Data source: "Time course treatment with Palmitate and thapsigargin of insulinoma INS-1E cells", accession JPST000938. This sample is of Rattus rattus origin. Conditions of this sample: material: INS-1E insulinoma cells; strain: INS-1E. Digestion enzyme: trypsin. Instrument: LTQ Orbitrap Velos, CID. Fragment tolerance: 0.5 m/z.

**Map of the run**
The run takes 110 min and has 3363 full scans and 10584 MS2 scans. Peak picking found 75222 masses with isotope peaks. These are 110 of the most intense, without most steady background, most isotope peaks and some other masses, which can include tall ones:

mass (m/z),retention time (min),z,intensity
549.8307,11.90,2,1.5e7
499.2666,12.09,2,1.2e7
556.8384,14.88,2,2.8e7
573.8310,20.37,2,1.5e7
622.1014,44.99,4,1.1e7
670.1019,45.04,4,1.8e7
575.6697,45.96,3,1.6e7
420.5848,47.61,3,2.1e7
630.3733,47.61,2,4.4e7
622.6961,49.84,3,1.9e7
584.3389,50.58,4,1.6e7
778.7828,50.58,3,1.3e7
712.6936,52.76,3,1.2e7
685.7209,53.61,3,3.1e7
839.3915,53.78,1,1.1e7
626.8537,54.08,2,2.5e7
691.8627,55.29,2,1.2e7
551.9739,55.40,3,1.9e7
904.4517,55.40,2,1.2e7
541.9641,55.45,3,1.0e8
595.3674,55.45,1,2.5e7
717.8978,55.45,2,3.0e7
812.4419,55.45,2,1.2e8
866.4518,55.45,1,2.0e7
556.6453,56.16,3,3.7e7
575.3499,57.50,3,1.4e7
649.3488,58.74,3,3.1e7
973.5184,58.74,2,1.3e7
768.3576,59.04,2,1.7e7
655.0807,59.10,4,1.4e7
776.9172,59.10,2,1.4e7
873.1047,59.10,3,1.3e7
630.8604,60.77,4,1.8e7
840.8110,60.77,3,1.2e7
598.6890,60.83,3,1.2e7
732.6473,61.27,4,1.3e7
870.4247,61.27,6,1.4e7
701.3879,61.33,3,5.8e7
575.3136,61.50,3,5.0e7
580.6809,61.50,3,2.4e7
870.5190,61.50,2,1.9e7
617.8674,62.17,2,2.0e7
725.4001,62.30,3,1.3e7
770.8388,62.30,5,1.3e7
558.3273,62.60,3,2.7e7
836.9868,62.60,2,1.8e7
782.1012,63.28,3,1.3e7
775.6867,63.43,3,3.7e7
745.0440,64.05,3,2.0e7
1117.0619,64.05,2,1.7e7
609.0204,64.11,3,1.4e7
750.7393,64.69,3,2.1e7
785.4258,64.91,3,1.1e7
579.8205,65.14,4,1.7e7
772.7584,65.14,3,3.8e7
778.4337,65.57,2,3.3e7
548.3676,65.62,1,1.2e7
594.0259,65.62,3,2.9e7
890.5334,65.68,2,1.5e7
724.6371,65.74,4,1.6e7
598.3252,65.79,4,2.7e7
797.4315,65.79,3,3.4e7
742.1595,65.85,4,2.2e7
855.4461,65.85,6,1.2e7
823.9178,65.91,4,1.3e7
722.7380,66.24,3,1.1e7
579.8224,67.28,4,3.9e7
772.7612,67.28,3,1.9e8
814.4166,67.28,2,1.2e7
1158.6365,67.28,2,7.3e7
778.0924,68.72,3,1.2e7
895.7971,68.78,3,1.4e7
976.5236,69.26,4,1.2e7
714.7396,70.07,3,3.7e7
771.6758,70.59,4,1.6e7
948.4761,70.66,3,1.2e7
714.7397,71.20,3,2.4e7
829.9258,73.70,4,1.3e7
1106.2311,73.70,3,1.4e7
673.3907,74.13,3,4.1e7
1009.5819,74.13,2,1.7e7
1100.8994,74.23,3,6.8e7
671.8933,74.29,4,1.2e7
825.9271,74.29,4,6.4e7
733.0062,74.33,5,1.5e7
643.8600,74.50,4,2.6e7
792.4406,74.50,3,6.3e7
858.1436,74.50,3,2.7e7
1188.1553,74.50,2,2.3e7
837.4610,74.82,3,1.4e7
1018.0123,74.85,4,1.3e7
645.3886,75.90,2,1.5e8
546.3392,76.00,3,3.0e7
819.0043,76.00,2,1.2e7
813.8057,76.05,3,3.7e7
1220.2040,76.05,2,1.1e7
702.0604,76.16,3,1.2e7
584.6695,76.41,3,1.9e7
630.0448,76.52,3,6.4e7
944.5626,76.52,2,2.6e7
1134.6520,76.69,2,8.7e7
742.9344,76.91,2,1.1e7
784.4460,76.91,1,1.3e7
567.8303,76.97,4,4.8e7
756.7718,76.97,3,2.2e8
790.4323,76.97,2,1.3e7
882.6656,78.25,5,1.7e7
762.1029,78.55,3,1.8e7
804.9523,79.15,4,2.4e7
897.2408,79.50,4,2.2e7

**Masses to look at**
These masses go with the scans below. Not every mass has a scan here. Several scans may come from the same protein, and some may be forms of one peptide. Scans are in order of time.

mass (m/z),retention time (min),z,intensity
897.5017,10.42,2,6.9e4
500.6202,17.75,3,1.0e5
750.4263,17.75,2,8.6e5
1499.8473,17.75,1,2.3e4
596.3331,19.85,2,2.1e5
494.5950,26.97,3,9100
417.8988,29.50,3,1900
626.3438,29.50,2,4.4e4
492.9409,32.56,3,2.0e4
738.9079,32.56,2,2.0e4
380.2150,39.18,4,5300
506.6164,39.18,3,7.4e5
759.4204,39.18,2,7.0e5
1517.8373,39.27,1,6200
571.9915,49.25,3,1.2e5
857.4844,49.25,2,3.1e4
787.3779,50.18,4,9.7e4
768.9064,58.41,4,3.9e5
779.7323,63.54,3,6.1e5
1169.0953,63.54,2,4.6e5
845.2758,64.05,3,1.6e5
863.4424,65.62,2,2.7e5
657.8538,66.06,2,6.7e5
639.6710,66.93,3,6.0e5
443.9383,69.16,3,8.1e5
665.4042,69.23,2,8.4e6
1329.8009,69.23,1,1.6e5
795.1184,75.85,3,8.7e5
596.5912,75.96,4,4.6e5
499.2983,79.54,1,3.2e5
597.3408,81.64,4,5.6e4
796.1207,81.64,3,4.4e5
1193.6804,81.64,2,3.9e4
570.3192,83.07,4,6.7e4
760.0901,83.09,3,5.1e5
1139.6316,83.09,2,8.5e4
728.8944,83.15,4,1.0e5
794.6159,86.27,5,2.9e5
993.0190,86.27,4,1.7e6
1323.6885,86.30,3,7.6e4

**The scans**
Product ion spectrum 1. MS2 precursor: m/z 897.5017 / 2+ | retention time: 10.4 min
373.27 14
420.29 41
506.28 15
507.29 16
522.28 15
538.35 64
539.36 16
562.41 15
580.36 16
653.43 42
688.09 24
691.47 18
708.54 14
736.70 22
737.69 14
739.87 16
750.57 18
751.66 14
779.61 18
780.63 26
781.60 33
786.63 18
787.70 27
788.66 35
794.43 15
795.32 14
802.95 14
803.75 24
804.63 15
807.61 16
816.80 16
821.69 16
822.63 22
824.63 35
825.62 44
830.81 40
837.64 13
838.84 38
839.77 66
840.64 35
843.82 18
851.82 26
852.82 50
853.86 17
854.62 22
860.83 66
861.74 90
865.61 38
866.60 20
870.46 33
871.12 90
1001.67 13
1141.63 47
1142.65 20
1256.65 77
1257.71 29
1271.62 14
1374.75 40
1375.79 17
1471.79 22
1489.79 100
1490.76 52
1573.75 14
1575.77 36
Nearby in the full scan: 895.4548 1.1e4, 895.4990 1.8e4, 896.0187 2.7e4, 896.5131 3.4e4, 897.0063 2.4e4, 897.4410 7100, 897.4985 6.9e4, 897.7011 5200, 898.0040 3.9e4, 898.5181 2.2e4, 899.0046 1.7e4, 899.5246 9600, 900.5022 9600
Leading candidate: [+304.2054]-DSSK[+304.2054]DDSK[+304.2054]
Assignment confidence: 35%
Could also be: something else - 65%
Peaks accounted for:
420.29  b1
507.29  b2
538.35  y2
539.36  y2 iso1
653.43  y3
688.09  y7^2
1141.63  b5
1142.65  b5 iso1
1256.65  b6
1257.71  b6 iso1
1374.75  y7
1375.79  y7 iso1

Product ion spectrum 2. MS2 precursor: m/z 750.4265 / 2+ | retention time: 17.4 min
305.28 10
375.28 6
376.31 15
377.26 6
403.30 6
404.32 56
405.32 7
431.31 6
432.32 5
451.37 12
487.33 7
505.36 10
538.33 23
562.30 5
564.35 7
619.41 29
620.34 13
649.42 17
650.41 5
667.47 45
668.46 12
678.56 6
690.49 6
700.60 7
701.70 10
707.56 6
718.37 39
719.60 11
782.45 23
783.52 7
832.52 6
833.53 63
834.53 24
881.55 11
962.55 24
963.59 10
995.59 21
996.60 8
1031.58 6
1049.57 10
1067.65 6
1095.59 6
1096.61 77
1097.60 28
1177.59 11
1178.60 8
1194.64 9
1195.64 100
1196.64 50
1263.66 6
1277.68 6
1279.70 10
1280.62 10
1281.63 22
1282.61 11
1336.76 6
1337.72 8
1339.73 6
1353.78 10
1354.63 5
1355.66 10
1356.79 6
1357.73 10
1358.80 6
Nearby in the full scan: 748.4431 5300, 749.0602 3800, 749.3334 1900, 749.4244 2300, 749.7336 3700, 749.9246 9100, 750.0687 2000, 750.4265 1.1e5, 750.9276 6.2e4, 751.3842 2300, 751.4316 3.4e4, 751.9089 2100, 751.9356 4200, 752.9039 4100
Leading candidate: [+304.2054]-VTNVDESK[+304.2054]
Assignment confidence: 99%
Could also be: none found
Peaks accounted for:
376.31  a1
404.32  b1
405.32  b1 iso1
451.37  y1
487.33  b2-H2O
505.36  b2
538.33  y2
619.41  b3
620.34  b3 iso1
649.42  y3-H2O
667.47  y3
668.46  y3 iso1
690.49  a4
700.60  b4-H2O
718.37  b4
782.45  y4
783.52  y4 iso1
833.53  b5
834.53  b5 iso1
881.55  y5
962.55  b6
963.59  b6 iso1
995.59  y6
996.60  y6 iso1
1031.58  b7-H2O
1049.57  b7
1096.61  y7
1097.60  y7 iso1

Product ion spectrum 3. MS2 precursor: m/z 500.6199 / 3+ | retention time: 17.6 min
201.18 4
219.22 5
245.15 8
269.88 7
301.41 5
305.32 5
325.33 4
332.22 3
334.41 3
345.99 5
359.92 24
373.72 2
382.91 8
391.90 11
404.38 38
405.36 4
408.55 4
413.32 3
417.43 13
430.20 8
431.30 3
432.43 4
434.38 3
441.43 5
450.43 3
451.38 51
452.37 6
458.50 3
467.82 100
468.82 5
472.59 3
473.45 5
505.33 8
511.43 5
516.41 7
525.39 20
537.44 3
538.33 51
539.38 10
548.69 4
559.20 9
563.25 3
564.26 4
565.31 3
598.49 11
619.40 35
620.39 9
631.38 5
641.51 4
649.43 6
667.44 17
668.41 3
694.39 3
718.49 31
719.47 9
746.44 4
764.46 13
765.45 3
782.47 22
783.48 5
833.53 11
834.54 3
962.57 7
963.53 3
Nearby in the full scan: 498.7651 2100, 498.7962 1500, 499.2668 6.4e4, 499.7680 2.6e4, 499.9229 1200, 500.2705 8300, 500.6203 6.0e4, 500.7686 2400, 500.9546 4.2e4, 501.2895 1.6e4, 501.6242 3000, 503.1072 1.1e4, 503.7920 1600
Same neutral mass as scan 2, at another charge and at about the same time. Shared peaks include that scan's b3, b4, b5, b6, y1, y2, y3 and y4.
Leading candidate: [+304.2054]-VTNVDESK[+304.2054]
Assignment confidence: 99%
Could also be: none found
Peaks accounted for:
359.92  b4^2
382.91  y4-H2O^2
391.90  y4^2
404.38  b1
405.36  b1 iso1
417.43  b5^2
434.38  y1-NH3
441.43  y5^2
451.38  y1
452.37  y1 iso1
505.33  b2
525.39  b7^2
538.33  y2
539.38  y2 iso1
619.40  b3
620.39  b3 iso1
649.43  y3-H2O
667.44  y3
668.41  y3 iso1
718.49  b4
719.47  b4 iso1
764.46  y4-H2O
782.47  y4
783.48  y4 iso1
833.53  b5
834.54  b5 iso1
962.57  b6
963.53  b6 iso1

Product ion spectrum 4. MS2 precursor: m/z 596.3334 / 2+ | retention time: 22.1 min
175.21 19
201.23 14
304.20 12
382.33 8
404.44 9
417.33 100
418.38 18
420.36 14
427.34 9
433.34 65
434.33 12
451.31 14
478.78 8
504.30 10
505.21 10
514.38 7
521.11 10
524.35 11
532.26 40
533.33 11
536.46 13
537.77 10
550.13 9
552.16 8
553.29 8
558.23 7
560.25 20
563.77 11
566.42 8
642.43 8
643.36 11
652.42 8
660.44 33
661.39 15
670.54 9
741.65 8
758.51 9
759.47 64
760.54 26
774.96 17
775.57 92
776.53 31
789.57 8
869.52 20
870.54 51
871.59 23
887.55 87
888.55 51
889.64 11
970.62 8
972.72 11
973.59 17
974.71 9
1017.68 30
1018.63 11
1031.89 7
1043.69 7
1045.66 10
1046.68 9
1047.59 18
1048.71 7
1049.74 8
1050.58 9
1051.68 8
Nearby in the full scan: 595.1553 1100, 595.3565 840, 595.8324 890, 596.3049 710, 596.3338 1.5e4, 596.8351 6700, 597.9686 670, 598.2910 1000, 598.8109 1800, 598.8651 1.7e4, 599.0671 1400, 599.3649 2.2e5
Leading candidate: [+304.2054]-QVQDLER
Assignment confidence: 98%
Could also be: none found
Peaks accounted for:
175.21  y1
304.20  y2
417.33  y3
418.38  y3 iso1
433.34  b1
434.33  b1 iso1
532.26  y4
533.33  y4 iso1
643.36  b3-NH3 or y5-NH3
660.44  y5 or b3
758.51  b4-NH3
759.47  y6
760.54  y6 iso1
775.57  b4
776.53  b4 iso1
870.54  b5-H2O
1017.68  b6
1018.63  b6 iso1

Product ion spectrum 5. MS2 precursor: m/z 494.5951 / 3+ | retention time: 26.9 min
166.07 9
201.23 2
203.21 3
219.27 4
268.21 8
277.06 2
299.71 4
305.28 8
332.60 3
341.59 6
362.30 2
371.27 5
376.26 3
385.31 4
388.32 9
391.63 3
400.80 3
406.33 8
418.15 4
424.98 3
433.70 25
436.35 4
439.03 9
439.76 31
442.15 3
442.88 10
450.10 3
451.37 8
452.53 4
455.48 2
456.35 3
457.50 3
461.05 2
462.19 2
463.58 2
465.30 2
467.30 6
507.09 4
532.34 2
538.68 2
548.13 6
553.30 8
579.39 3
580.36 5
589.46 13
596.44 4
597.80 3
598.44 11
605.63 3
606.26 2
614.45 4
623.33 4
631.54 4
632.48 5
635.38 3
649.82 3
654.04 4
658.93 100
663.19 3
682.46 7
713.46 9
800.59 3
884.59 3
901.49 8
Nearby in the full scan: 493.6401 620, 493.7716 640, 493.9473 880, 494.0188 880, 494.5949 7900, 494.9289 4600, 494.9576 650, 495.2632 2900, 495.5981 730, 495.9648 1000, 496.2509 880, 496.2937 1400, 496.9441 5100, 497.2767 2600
Leading candidate: [+304.2054]-ATVALSSEEDR
Assignment confidence: 35%
Could also be: something else - 65%
Peaks accounted for:
376.26  b1
635.38  y5

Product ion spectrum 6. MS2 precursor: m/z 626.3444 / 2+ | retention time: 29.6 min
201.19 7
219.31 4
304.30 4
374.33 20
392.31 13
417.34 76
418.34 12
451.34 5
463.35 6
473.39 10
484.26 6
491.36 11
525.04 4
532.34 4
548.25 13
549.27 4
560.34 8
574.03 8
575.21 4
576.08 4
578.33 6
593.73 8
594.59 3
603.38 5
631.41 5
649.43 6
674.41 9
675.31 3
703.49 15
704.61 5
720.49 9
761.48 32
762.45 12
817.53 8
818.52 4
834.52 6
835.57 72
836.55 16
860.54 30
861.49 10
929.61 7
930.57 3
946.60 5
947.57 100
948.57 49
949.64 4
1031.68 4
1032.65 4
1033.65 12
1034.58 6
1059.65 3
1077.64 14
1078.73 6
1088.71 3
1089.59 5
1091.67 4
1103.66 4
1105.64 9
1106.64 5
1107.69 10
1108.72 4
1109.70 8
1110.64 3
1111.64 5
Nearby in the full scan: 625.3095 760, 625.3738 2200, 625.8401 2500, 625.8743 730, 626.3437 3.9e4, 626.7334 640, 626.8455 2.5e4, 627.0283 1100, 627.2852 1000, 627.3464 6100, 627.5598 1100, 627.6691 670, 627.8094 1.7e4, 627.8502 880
Leading candidate: [+304.2054]-SVSAADIER
Assignment confidence: 99%
Could also be: none found
Peaks accounted for:
304.30  y2
392.31  b1
417.34  y3
418.34  y3 iso1
463.35  a2
473.39  b2-H2O
491.36  b2
532.34  y4
560.34  b3-H2O
578.33  b3
603.38  y5
631.41  b4-H2O
649.43  b4
674.41  y6
675.31  y6 iso1
703.49  b5-NH3
704.61  b5-NH3 iso1
720.49  b5
761.48  y7
762.45  y7 iso1
817.53  b6-H2O
818.52  b6-H2O iso1
835.57  b6
836.55  b6 iso1
860.54  y8
861.49  y8 iso1
1059.65  b8-H2O
1077.64  b8
1078.73  b8 iso1

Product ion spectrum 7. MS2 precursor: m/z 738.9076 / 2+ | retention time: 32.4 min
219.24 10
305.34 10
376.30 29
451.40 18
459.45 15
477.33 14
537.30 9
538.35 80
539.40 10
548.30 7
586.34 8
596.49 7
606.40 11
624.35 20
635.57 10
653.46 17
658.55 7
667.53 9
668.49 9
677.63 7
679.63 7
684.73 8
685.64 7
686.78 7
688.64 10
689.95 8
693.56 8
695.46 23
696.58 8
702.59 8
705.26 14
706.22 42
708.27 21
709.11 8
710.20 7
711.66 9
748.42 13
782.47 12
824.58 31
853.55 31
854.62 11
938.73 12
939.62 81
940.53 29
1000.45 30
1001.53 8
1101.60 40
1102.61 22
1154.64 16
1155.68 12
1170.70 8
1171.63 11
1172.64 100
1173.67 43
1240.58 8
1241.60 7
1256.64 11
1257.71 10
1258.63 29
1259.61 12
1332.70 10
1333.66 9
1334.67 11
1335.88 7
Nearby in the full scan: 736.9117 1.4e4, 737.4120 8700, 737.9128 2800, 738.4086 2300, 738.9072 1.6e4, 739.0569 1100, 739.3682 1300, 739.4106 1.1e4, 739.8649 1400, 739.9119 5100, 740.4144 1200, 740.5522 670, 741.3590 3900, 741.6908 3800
Leading candidate: [+304.2054]-ATFAEDSK[+304.2054]
Assignment confidence: 99%
Could also be: none found
Peaks accounted for:
376.30  b1
451.40  y1
459.45  b2-H2O
477.33  b2
538.35  y2
539.40  y2 iso1
596.49  a3
606.40  b3-H2O
624.35  b3
653.46  y3
695.46  b4
696.58  b4 iso1
782.47  y4
824.58  b5
853.55  y5
854.62  y5 iso1
939.62  b6
940.53  b6 iso1
1000.45  y6
1001.53  y6 iso1
1101.60  y7
1102.61  y7 iso1

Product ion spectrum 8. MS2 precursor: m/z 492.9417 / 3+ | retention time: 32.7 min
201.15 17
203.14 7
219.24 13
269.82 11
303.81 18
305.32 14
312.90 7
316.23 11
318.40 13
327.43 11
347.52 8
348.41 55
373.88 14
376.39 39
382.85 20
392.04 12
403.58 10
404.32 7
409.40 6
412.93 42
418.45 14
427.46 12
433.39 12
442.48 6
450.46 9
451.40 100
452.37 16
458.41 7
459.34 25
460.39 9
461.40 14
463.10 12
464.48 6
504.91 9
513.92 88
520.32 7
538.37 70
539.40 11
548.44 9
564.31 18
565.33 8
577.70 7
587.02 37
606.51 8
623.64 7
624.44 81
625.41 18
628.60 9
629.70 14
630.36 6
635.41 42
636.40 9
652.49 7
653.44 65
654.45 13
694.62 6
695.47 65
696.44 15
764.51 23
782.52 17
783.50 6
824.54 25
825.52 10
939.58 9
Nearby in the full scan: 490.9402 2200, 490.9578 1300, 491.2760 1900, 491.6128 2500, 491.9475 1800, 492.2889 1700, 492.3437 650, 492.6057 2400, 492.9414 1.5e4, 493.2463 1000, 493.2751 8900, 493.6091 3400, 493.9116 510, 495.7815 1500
Same neutral mass as scan 7, at another charge and at about the same time. The peaks in common include scan 7's b3, b4, b5, b6, y1, y2, y3 and y4.
Leading candidate: [+304.2054]-ATFAEDSK[+304.2054]
Assignment confidence: 99%
Could also be: none found
Peaks accounted for:
269.82  y2^2
327.43  y3^2
348.41  b4^2 or a1
376.39  b1
392.04  y4^2
412.93  b5^2
418.45  y5-H2O^2
427.46  y5^2
433.39  y1-H2O
451.40  y1
452.37  y1 iso1
459.34  b2-H2O
460.39  b2-H2O iso1
461.40  b6-H2O^2
504.91  b7-H2O^2
513.92  b7^2
520.32  y2-H2O
538.37  y2
539.40  y2 iso1
606.51  b3-H2O
624.44  b3
625.41  b3 iso1
635.41  y3-H2O
653.44  y3
654.45  y3 iso1
695.47  b4
696.44  b4 iso1
764.51  y4-H2O
782.52  y4
783.50  y4 iso1
824.54  b5
825.52  b5 iso1
939.58  b6

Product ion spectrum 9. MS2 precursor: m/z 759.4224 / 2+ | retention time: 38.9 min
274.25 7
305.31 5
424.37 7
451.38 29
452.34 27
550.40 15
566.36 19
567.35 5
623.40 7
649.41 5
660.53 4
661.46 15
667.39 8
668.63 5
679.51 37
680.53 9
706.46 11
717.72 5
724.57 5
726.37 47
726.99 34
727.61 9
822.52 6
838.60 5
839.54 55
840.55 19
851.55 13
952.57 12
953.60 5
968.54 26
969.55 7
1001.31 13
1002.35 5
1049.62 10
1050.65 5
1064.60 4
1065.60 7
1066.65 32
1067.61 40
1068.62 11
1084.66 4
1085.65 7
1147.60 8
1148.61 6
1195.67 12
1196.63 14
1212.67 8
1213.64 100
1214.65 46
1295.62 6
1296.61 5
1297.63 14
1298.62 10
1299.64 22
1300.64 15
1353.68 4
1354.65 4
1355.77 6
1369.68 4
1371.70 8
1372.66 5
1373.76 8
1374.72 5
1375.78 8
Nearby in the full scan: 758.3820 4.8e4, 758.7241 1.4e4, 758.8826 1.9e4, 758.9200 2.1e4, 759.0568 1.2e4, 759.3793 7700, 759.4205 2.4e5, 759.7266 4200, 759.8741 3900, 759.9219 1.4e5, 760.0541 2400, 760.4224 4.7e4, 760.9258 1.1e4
Leading candidate: [+304.2054]-FNTGDEVK[+304.2054]
Assignment confidence: 99%
Could also be: none found
Peaks accounted for:
424.37  a1
451.38  y1
452.34  b1
550.40  y2
566.36  b2
567.35  b2 iso1
649.41  b3-H2O
661.46  y3-H2O
667.39  b3
679.51  y3
680.53  y3 iso1
706.46  b4-H2O
724.57  b4
822.52  b5-NH3
839.54  b5
840.55  b5 iso1
851.55  y5
952.57  y6
953.60  y6 iso1
968.54  b6
969.55  b6 iso1
1049.62  b7-H2O or y7-NH3
1066.65  y7
1067.61  b7
1068.62  b7 iso1

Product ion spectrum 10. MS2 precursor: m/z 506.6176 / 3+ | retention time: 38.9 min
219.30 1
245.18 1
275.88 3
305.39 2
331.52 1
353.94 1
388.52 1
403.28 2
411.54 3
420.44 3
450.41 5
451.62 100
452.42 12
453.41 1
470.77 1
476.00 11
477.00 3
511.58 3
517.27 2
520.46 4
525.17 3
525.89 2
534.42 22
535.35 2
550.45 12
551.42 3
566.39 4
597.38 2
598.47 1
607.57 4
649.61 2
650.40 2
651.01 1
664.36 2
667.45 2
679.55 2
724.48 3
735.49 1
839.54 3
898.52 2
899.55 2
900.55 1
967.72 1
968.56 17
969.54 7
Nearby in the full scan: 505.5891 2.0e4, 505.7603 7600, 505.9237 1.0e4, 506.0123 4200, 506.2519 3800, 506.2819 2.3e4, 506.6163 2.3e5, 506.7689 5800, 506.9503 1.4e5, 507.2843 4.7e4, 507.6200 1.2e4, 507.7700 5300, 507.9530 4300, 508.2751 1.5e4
Same neutral mass as scan 9, at another charge and at about the same time. Recurring here: that scan's b2, b3, b4, b5, b6, y1 and y2.
Leading candidate: [+304.2054]-FNTGDEVK[+304.2054]
Assignment confidence: 99%
Could also be: none found
Peaks accounted for:
275.88  y2^2
420.44  b5^2
451.62  y1
476.00  b6-H2O^2
550.45  y2
551.42  y2 iso1
566.39  b2
650.40  b3-NH3
667.45  b3
724.48  b4
839.54  b5
968.56  b6
969.54  b6 iso1

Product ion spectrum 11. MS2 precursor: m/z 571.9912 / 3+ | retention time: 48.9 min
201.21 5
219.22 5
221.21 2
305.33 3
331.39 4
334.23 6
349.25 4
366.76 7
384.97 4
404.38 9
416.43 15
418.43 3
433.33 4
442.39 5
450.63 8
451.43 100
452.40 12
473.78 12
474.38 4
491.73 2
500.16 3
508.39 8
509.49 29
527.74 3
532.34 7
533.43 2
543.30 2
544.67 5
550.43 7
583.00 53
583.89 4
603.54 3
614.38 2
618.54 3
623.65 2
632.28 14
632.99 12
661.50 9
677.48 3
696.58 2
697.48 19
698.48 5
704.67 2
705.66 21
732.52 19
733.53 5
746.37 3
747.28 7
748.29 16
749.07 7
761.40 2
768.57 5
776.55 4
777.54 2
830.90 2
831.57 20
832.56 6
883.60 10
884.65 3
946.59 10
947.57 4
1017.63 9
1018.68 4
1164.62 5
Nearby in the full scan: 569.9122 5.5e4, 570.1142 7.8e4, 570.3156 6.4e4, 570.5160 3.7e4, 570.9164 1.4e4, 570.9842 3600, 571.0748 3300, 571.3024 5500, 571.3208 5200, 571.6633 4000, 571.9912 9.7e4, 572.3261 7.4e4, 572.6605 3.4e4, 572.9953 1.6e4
Leading candidate: [+304.2054]-VQEAVDAM[+15.9949]VK[+304.2054]
Assignment confidence: 99%
Could also be: none found
Peaks accounted for:
349.25  y3^2
404.38  b1
416.43  b5^2
442.39  y5^2
451.43  y1
452.40  y1 iso1
473.78  b6^2
509.49  b7^2
532.34  b2
550.43  y2
583.00  b8^2
632.28  b9^2
661.50  b3
697.48  y3
698.48  y3 iso1
732.52  b4
733.53  b4 iso1
768.57  y4
831.57  b5
832.56  b5 iso1
883.60  y5
884.65  y5 iso1
946.59  b6
947.57  b6 iso1
1017.63  b7
1018.68  b7 iso1
1164.62  b8

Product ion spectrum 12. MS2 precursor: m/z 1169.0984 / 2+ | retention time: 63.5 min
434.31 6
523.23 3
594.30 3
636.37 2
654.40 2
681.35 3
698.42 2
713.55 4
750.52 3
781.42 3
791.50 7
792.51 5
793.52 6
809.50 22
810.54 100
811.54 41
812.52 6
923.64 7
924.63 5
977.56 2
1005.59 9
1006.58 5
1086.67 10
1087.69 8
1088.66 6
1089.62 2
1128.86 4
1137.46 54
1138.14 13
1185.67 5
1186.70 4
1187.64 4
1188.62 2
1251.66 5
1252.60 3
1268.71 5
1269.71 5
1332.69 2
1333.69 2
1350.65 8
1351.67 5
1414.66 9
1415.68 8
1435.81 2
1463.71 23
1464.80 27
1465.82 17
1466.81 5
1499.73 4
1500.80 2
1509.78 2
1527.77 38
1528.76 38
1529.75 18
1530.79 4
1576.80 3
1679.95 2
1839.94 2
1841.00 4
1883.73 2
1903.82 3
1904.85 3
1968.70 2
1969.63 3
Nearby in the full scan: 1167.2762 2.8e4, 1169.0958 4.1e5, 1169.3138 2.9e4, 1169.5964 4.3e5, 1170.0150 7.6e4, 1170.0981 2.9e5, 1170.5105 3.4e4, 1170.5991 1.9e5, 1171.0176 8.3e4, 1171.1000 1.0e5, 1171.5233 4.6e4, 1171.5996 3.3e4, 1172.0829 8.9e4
Leading candidate: [+304.2054]-EC[+57.0215]SQPVM[+15.9949]VYIPPQAELR
Assignment confidence: 99%
Could also be: none found
Peaks accounted for:
434.31  b1
594.30  b2
681.35  b3
713.55  y6
781.42  a4
791.50  b4-H2O
793.52  y7-NH3
809.50  b4
810.54  y7
811.54  y7 iso1
923.64  y8
924.63  y8 iso1
977.56  a6
1005.59  b6
1006.58  b6 iso1
1086.67  y9
1087.69  y9 iso1
1185.67  y10
1251.66  b8
1252.60  b8 iso1
1332.69  y11
1414.66  b9
1415.68  b9 iso1
1499.73  a10
1509.78  b10-H2O
1527.77  b10

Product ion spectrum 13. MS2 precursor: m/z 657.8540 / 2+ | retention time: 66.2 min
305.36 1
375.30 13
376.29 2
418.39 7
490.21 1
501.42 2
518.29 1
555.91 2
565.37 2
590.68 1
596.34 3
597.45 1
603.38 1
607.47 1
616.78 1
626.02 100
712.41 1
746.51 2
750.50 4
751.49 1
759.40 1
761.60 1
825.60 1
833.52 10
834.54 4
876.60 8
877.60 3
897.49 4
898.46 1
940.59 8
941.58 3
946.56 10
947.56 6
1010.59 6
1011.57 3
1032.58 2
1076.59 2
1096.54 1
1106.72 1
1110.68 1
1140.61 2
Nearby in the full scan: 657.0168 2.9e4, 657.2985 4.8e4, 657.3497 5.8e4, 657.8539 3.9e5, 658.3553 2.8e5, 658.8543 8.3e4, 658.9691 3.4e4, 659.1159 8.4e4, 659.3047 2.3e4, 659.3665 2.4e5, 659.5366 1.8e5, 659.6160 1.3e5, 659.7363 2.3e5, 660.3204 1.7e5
Leading candidate: [+304.2054]-LM[+15.9949]FLDAER
Assignment confidence: 99%
Could also be: none found
Peaks accounted for:
375.30  y3
376.29  y3 iso1
418.39  b1
750.50  y6
751.49  y6 iso1
825.60  b4
897.49  y7
898.46  y7 iso1
940.59  b5
941.58  b5 iso1

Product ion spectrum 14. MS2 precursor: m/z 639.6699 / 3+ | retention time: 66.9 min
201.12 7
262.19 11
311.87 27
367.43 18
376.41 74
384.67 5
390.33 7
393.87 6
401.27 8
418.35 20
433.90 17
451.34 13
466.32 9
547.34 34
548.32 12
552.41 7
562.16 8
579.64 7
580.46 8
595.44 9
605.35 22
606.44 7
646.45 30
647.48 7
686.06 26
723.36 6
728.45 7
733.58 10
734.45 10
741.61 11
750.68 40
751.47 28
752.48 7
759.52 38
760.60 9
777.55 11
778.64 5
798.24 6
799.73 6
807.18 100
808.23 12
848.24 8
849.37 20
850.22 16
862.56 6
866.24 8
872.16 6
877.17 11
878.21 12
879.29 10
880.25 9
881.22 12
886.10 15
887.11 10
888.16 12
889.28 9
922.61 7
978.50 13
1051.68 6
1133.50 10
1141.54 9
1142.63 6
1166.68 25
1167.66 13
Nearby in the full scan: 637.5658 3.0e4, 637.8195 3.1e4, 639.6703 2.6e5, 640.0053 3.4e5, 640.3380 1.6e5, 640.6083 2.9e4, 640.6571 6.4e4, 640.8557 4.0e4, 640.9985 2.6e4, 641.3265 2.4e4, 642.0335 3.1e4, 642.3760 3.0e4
Leading candidate: [+304.2054]-IEVLYEDEGFRSR
Assignment confidence: 99%
Could also be: none found
Peaks accounted for:
262.19  y2
311.87  y5^2
367.43  y6-H2O^2
376.41  y6^2
390.33  a1
401.27  y3-NH3
418.35  b1 or y3
433.90  y7^2
547.34  b2
605.35  y5-NH3
606.44  y5-NH3 iso1
646.45  b3
647.48  b3 iso1
686.06  y11^2
734.45  y6-NH3
750.68  b10^2 or y12^2
759.52  b4
760.60  b4 iso1
872.16  b12^2
922.61  b5
978.50  y8-NH3
1051.68  b6
1141.54  y9-NH3
1142.63  y9-NH3 iso1
1166.68  b7
1167.66  b7 iso1

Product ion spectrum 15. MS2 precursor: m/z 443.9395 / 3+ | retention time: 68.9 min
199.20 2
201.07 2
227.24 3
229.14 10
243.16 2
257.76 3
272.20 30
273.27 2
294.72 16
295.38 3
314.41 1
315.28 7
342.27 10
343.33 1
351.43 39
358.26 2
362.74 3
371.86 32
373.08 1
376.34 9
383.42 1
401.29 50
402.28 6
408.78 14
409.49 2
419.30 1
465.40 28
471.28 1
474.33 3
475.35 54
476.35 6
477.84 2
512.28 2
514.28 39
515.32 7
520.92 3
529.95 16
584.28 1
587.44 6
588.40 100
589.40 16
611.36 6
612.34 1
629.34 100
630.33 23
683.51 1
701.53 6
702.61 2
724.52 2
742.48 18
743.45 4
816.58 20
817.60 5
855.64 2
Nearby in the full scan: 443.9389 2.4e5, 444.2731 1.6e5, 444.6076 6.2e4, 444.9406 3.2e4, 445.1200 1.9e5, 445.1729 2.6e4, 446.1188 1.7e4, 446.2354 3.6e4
Leading candidate: [+304.2054]-AVLLDLEPR
Assignment confidence: 99%
Could also be: none found
Peaks accounted for:
257.76  y4^2
272.20  y2
294.72  b3^2
315.28  y5^2
342.27  b4-H2O^2
351.43  b4^2
362.74  y6-H2O^2
371.86  y6^2
376.34  b1
401.29  y3
402.28  y3 iso1
408.78  b5^2
465.40  b6^2
475.35  b2
476.35  b2 iso1
477.84  y8^2
514.28  y4
515.32  y4 iso1
520.92  b7-H2O^2
529.95  b7^2
588.40  b3
589.40  b3 iso1
611.36  y5-H2O
612.34  y5-H2O iso1
629.34  y5
630.33  y5 iso1
701.53  b4
702.61  b4 iso1
742.48  y6
743.45  y6 iso1
816.58  b5
817.60  b5 iso1
855.64  y7

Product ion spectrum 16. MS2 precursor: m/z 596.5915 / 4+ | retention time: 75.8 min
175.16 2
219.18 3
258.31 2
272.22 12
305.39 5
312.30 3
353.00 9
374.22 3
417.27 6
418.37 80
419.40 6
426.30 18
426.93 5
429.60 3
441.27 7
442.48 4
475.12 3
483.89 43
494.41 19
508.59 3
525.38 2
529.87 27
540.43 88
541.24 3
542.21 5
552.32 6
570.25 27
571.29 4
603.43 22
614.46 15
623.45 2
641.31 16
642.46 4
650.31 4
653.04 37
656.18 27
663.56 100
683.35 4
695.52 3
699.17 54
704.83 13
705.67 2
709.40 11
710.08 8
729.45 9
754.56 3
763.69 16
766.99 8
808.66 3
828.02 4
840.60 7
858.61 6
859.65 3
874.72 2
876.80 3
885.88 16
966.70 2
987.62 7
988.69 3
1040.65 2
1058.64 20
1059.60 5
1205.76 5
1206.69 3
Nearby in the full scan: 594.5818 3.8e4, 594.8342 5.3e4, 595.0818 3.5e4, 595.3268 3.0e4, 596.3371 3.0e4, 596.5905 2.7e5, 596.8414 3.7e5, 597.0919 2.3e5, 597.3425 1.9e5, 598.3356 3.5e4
Leading candidate: [+304.2054]-LPVDEEAFVIDFK[+304.2054]PR
Assignment confidence: 99%
Could also be: none found
Peaks accounted for:
175.16  y1
272.22  y2
353.00  y3^2
418.37  b1
419.40  b1 iso1
426.30  y4^2
483.89  y5^2
494.41  b6^2
529.87  b7^2
540.43  y6^2
603.43  b8^2
614.46  b3
653.04  b9^2
656.18  y14^3
663.56  y8^2
699.17  y9^2
709.40  b10^2
729.45  b4
763.69  y10^2
766.99  b11^2
828.02  y11^2
858.61  b5
859.65  b5 iso1
885.88  y12^2
966.70  y5
987.62  b6
988.69  b6 iso1
1040.65  b7-H2O
1058.64  b7
1059.60  b7 iso1
1205.76  b8
1206.69  b8 iso1

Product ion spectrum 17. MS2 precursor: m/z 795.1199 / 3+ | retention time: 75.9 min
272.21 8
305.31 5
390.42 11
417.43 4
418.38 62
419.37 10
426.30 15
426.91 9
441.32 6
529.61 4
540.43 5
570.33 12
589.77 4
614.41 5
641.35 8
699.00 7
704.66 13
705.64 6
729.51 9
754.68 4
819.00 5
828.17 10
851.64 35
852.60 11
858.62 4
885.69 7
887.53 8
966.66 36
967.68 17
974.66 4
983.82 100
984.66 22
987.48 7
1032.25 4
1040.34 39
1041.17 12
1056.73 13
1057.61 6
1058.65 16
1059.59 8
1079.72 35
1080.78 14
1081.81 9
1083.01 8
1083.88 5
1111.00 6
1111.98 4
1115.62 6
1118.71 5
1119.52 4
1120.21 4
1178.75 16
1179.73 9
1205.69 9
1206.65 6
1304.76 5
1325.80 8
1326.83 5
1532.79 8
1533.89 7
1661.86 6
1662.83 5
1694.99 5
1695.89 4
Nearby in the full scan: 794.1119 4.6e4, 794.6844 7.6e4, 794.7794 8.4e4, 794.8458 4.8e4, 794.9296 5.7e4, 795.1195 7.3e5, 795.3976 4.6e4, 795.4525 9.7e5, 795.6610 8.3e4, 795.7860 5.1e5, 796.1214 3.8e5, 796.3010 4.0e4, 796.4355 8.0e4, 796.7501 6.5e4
Same neutral mass as scan 16, in a different charge state and at about the same time. Recurring here: that scan's b8, y2, y4^2, y5, y6^2, y9^2, y11^2 and y12^2.
Leading candidate: [+304.2054]-LPVDEEAFVIDFK[+304.2054]PR
Assignment confidence: 99%
Could also be: none found
Peaks accounted for:
272.21  y2
390.42  a1
418.38  b1
419.37  b1 iso1
426.30  y4^2
540.43  y6^2
614.41  b3
699.00  y9^2
704.66  y3
705.64  y3 iso1
729.51  b4
754.68  y10-H2O^2
819.00  y11-H2O^2
828.17  y11^2
851.64  y4
852.60  y4 iso1
858.62  b5
885.69  y12^2
966.66  y5
967.68  y5 iso1
974.66  y14-H2O^2
983.82  y14^2
987.48  b6
1056.73  b13^2
1058.65  b7
1059.59  b7 iso1
1079.72  y6
1080.78  y6 iso1
1178.75  y7
1179.73  y7 iso1
1205.69  b8
1206.65  b8 iso1
1304.76  b9
1325.80  y8
1326.83  y8 iso1
1532.79  b11
1533.89  b11 iso1
1661.86  b12-H2O
1662.83  b12-H2O iso1

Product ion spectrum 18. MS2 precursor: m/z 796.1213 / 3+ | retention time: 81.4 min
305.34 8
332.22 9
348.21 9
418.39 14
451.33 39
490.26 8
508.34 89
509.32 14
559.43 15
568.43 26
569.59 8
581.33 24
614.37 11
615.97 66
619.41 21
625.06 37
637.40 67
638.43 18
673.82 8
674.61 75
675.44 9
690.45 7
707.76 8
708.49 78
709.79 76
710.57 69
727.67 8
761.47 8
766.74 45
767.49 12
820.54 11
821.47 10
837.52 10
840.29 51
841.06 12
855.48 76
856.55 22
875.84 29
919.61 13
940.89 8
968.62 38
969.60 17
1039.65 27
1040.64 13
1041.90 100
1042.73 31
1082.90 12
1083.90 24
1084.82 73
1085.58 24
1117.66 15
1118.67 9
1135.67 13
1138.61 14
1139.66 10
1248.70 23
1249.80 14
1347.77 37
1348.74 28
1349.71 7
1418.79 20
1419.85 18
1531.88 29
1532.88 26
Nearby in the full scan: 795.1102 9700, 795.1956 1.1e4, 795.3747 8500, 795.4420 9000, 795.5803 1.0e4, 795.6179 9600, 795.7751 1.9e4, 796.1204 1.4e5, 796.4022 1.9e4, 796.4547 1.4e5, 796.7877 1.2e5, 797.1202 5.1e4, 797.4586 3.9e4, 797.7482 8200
Leading candidate: [+304.2054]-LYPAAVDTIVAIM[+15.9949]AEGK[+304.2054]
Assignment confidence: 99%
Could also be: none found
Peaks accounted for:
418.39  b1
451.33  y1
490.26  y2-H2O
508.34  y2
509.32  y2 iso1
559.43  b8-H2O^2
568.43  b8^2
581.33  b2
615.97  b9-H2O^2
619.41  y3-H2O
625.06  b9^2
637.40  y3
638.43  y3 iso1
674.61  b10^2
690.45  y4-H2O
708.49  y4
709.79  b11^2
766.74  b12^2
820.54  b5
837.52  y5-H2O
840.29  b13^2
855.48  y5
856.55  y5 iso1
875.84  b14^2
919.61  b6
968.62  y6 or b16^2
1039.65  y7
1040.64  y7 iso1
1117.66  b8-H2O
1118.67  b8-H2O iso1
1135.67  b8
1138.61  y8
1139.66  y8 iso1
1248.70  b9
1249.80  b9 iso1
1347.77  b10
1348.74  b10 iso1
1418.79  b11
1419.85  b11 iso1
1531.88  b12
1532.88  b12 iso1

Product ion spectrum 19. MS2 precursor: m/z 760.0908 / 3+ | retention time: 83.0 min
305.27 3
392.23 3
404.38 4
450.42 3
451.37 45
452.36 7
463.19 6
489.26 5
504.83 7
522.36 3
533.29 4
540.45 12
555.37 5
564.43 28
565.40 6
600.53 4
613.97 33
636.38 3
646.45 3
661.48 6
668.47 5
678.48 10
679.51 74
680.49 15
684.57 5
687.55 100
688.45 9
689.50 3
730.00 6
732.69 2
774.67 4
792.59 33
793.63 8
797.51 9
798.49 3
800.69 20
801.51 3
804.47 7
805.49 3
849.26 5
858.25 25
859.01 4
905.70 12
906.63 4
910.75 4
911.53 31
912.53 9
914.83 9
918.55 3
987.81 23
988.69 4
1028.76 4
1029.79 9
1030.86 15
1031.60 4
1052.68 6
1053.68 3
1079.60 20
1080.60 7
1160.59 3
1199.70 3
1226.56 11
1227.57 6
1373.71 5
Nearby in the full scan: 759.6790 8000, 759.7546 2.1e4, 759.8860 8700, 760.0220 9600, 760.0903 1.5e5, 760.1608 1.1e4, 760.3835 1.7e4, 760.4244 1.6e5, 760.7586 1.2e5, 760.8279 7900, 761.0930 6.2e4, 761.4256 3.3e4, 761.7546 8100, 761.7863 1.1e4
Leading candidate: [+304.2054]-SYLENPAFM[+15.9949]LLDLK[+304.2054]
Assignment confidence: 99%
Could also be: none found
Peaks accounted for:
392.23  b1
451.37  y1
452.36  y1 iso1
540.45  b7^2
555.37  b2
564.43  y2
565.40  y2 iso1
600.53  y7^2
613.97  b8^2
661.48  y3-H2O
668.47  b3
678.48  b9-H2O^2
679.51  y3
680.49  y3 iso1
684.57  y9^2
687.55  b9^2
792.59  y4
793.63  y4 iso1
797.51  b4
798.49  b4 iso1
800.69  b11^2
858.25  b12^2
905.70  y5
906.63  y5 iso1
911.53  b5
912.53  b5 iso1
914.83  b13^2
1052.68  y6
1053.68  y6 iso1
1079.60  b7
1080.60  b7 iso1
1199.70  y7
1226.56  b8
1227.57  b8 iso1
1373.71  b9

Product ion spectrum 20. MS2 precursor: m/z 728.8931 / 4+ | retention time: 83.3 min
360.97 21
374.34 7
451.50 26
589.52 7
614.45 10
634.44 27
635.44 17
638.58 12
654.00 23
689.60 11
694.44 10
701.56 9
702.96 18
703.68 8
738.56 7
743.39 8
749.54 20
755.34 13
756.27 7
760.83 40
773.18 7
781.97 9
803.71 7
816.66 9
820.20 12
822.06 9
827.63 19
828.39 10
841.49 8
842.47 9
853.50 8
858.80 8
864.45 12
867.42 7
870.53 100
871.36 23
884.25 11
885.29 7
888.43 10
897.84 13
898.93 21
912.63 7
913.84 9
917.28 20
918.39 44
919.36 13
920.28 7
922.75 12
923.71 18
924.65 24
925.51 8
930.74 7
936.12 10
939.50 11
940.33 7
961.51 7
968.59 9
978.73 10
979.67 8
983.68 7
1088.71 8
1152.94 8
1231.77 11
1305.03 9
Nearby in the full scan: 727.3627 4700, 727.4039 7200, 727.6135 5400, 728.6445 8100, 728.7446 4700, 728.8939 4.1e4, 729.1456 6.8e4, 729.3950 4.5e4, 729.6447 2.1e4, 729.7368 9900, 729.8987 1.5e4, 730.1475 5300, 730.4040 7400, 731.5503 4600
Leading candidate: [+304.2054]-SIEDRIQEEASC[+57.0215]LVEELRK[+304.2054]
Assignment confidence: 99%
Could also be: none found
Peaks accounted for:
360.97  y3^2
451.50  y1
589.52  y2-H2O
634.44  b3
638.58  b8^2
702.96  b9^2
738.56  b10^2
749.54  b4
755.34  y10^2
760.83  y16^3
773.18  b11-H2O^2
781.97  b11^2
803.71  y17^3
841.49  y18^3
884.25  y12^2
918.39  b13^2
978.73  y5
1231.77  b18^2

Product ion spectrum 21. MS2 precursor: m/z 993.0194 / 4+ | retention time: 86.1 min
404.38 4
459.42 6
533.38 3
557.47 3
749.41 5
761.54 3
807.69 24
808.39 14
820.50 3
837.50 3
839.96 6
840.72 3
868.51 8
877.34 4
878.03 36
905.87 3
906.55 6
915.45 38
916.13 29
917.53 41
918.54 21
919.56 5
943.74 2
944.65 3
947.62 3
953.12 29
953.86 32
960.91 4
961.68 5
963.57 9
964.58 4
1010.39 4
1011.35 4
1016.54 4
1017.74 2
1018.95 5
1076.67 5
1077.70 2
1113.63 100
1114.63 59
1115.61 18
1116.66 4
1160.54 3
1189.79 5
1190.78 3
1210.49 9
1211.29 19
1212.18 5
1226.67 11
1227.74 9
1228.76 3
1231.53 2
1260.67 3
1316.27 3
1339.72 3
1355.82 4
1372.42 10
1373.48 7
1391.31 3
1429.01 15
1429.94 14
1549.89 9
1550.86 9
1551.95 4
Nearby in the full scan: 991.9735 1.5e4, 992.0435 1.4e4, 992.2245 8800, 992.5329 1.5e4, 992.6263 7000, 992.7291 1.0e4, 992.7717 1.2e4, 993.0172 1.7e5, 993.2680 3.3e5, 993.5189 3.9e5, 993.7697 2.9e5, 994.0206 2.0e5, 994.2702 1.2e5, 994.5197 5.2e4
Leading candidate: [+304.2054]-VSQAASDLLAYC[+57.0215]EAHVREDPLIIPVPASENPFR
Assignment confidence: 99%
Could also be: none found
Peaks accounted for:
404.38  b1
459.42  y8^2
533.38  y4
557.47  y10^2
749.41  y6
761.54  b5
807.69  b19^3
915.45  b22^3
917.53  y8
918.54  y8 iso1
953.12  b23^3
963.57  b7
964.58  b7 iso1
1016.54  y9
1076.67  b8
1077.70  b8 iso1
1113.63  y10
1114.63  y10 iso1
1189.79  b9
1190.78  b9 iso1
1210.49  b19^2
1226.67  y11
1227.74  y11 iso1
1260.67  b10
1339.72  y12
1372.42  b22^2
1429.01  b23^2
1549.89  y14
1550.86  y14 iso1

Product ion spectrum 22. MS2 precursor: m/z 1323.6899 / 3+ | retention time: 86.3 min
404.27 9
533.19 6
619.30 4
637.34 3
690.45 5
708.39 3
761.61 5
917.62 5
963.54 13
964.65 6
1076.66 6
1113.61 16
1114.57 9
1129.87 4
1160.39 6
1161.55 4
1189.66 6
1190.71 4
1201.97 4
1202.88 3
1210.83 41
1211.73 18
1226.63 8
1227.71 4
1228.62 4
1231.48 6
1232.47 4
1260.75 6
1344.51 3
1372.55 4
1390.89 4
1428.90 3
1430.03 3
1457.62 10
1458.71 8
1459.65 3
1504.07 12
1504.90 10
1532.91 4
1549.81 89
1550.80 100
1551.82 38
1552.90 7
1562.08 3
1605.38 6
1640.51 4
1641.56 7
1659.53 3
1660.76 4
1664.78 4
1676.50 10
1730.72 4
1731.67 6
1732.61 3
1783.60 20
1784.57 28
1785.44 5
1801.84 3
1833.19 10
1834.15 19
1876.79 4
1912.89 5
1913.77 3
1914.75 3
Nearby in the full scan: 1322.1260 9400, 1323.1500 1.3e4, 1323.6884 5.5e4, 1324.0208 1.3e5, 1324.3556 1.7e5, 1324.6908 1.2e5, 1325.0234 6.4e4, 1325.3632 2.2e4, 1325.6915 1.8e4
The same neutral mass as scan 21, at another charge and at about the same time. The peaks in common include that scan's b9, b10, b19^2, b23^2, y4, y10, y11 and y14.
Leading candidate: [+304.2054]-VSQAASDLLAYC[+57.0215]EAHVREDPLIIPVPASENPFR
Assignment confidence: 90%
Could also be: none found
Peaks accounted for:
404.27  b1
533.19  y4
619.30  b3
690.45  b4
963.54  b7
964.65  b7 iso1
1076.66  b8
1113.61  y10
1114.57  y10 iso1
1189.66  b9
1190.71  b9 iso1
1210.83  b19^2
1226.63  y11
1227.71  y11 iso1
1260.75  b10
1390.89  y24^2
1428.90  b23^2
1504.07  y26^2
1532.91  y14-NH3
1549.81  y14
1550.80  y14 iso1
1640.51  y29^2
1664.78  y15
1783.60  y32^2

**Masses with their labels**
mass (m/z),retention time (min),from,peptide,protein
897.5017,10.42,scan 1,[+304.2054]-DSSK[+304.2054]DDSK[+304.2054] (only a guess),"Upf2, if the peptide is right"
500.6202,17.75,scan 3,[+304.2054]-VTNVDESK[+304.2054],Pdcd11
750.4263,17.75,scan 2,[+304.2054]-VTNVDESK[+304.2054],Pdcd11
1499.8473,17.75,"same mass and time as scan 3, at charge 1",[+304.2054]-VTNVDESK[+304.2054],Pdcd11
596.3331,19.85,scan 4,[+304.2054]-QVQDLER,Upf2
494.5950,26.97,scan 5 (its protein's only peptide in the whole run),[+304.2054]-ATVALSSEEDR (only a guess),"RCG24612 (A6JCK5), if the peptide is right (rests on one peptide)"
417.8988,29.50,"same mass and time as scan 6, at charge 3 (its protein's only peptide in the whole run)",[+304.2054]-SVSAADIER,Katna1 (rests on one peptide)
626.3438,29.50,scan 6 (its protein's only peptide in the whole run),[+304.2054]-SVSAADIER,Katna1 (rests on one peptide)
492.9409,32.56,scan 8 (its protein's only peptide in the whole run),[+304.2054]-ATFAEDSK[+304.2054],Ece1 (rests on one peptide)
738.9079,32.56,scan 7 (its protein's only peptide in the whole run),[+304.2054]-ATFAEDSK[+304.2054],Ece1 (rests on one peptide)
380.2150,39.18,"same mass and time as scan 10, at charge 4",[+304.2054]-FNTGDEVK[+304.2054],Pdcd11
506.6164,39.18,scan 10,[+304.2054]-FNTGDEVK[+304.2054],Pdcd11
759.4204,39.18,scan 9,[+304.2054]-FNTGDEVK[+304.2054],Pdcd11
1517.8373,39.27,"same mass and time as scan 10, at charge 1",[+304.2054]-FNTGDEVK[+304.2054],Pdcd11
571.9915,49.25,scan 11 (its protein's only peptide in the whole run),[+304.2054]-VQEAVDAM[+15.9949]VK[+304.2054],Fam136a (rests on one peptide)
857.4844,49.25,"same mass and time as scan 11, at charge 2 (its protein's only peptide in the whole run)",[+304.2054]-VQEAVDAM[+15.9949]VK[+304.2054],Fam136a (rests on one peptide)
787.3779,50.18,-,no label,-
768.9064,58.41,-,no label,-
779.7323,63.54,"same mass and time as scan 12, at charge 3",[+304.2054]-EC[+57.0215]SQPVM[+15.9949]VYIPPQAELR,Acaca
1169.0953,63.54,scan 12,[+304.2054]-EC[+57.0215]SQPVM[+15.9949]VYIPPQAELR,Acaca
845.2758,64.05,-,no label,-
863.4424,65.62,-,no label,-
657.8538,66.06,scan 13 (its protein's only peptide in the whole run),[+304.2054]-LM[+15.9949]FLDAER,Tmem63b (rests on one peptide)
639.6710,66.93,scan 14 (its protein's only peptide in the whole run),[+304.2054]-IEVLYEDEGFRSR,Psmd1 (rests on one peptide)
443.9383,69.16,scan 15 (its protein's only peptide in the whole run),[+304.2054]-AVLLDLEPR,Tubg1 (rests on one peptide)
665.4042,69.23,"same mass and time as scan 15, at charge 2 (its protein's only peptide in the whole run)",[+304.2054]-AVLLDLEPR,Tubg1 (rests on one peptide)
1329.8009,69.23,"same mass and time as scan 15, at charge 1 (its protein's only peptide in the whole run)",[+304.2054]-AVLLDLEPR,Tubg1 (rests on one peptide)
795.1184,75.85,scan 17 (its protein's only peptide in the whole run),[+304.2054]-LPVDEEAFVIDFK[+304.2054]PR,Pam (rests on one peptide)
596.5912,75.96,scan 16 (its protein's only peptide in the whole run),[+304.2054]-LPVDEEAFVIDFK[+304.2054]PR,Pam (rests on one peptide)
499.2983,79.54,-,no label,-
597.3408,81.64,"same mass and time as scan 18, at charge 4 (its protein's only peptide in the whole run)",[+304.2054]-LYPAAVDTIVAIM[+15.9949]AEGK[+304.2054],Mcts1 (rests on one peptide)
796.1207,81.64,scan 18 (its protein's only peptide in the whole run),[+304.2054]-LYPAAVDTIVAIM[+15.9949]AEGK[+304.2054],Mcts1 (rests on one peptide)
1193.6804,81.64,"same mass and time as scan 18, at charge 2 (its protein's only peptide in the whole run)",[+304.2054]-LYPAAVDTIVAIM[+15.9949]AEGK[+304.2054],Mcts1 (rests on one peptide)
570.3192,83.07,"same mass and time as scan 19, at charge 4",[+304.2054]-SYLENPAFM[+15.9949]LLDLK[+304.2054],Dbt
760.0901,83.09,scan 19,[+304.2054]-SYLENPAFM[+15.9949]LLDLK[+304.2054],Dbt
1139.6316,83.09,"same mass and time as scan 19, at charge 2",[+304.2054]-SYLENPAFM[+15.9949]LLDLK[+304.2054],Dbt
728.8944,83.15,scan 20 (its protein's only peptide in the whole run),[+304.2054]-SIEDRIQEEASC[+57.0215]LVEELRK[+304.2054],Cyp2c55 (rests on one peptide)
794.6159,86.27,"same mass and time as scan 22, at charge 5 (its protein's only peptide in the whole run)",[+304.2054]-VSQAASDLLAYC[+57.0215]EAHVREDPLIIPVPASENPFR,Gng4 (rests on one peptide)
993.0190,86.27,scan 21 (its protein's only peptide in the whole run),[+304.2054]-VSQAASDLLAYC[+57.0215]EAHVREDPLIIPVPASENPFR,Gng4 (rests on one peptide)
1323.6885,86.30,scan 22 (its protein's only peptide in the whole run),[+304.2054]-VSQAASDLLAYC[+57.0215]EAHVREDPLIIPVPASENPFR,Gng4 (rests on one peptide)

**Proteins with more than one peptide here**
- Scans 2, 3, 9 and 10: 2 peptides of Protein RRP5 homolog (Pdcd11, D3ZNI3, Rattus norvegicus). These scans cover residues 497-504 and 784-791 of its 1877 residues.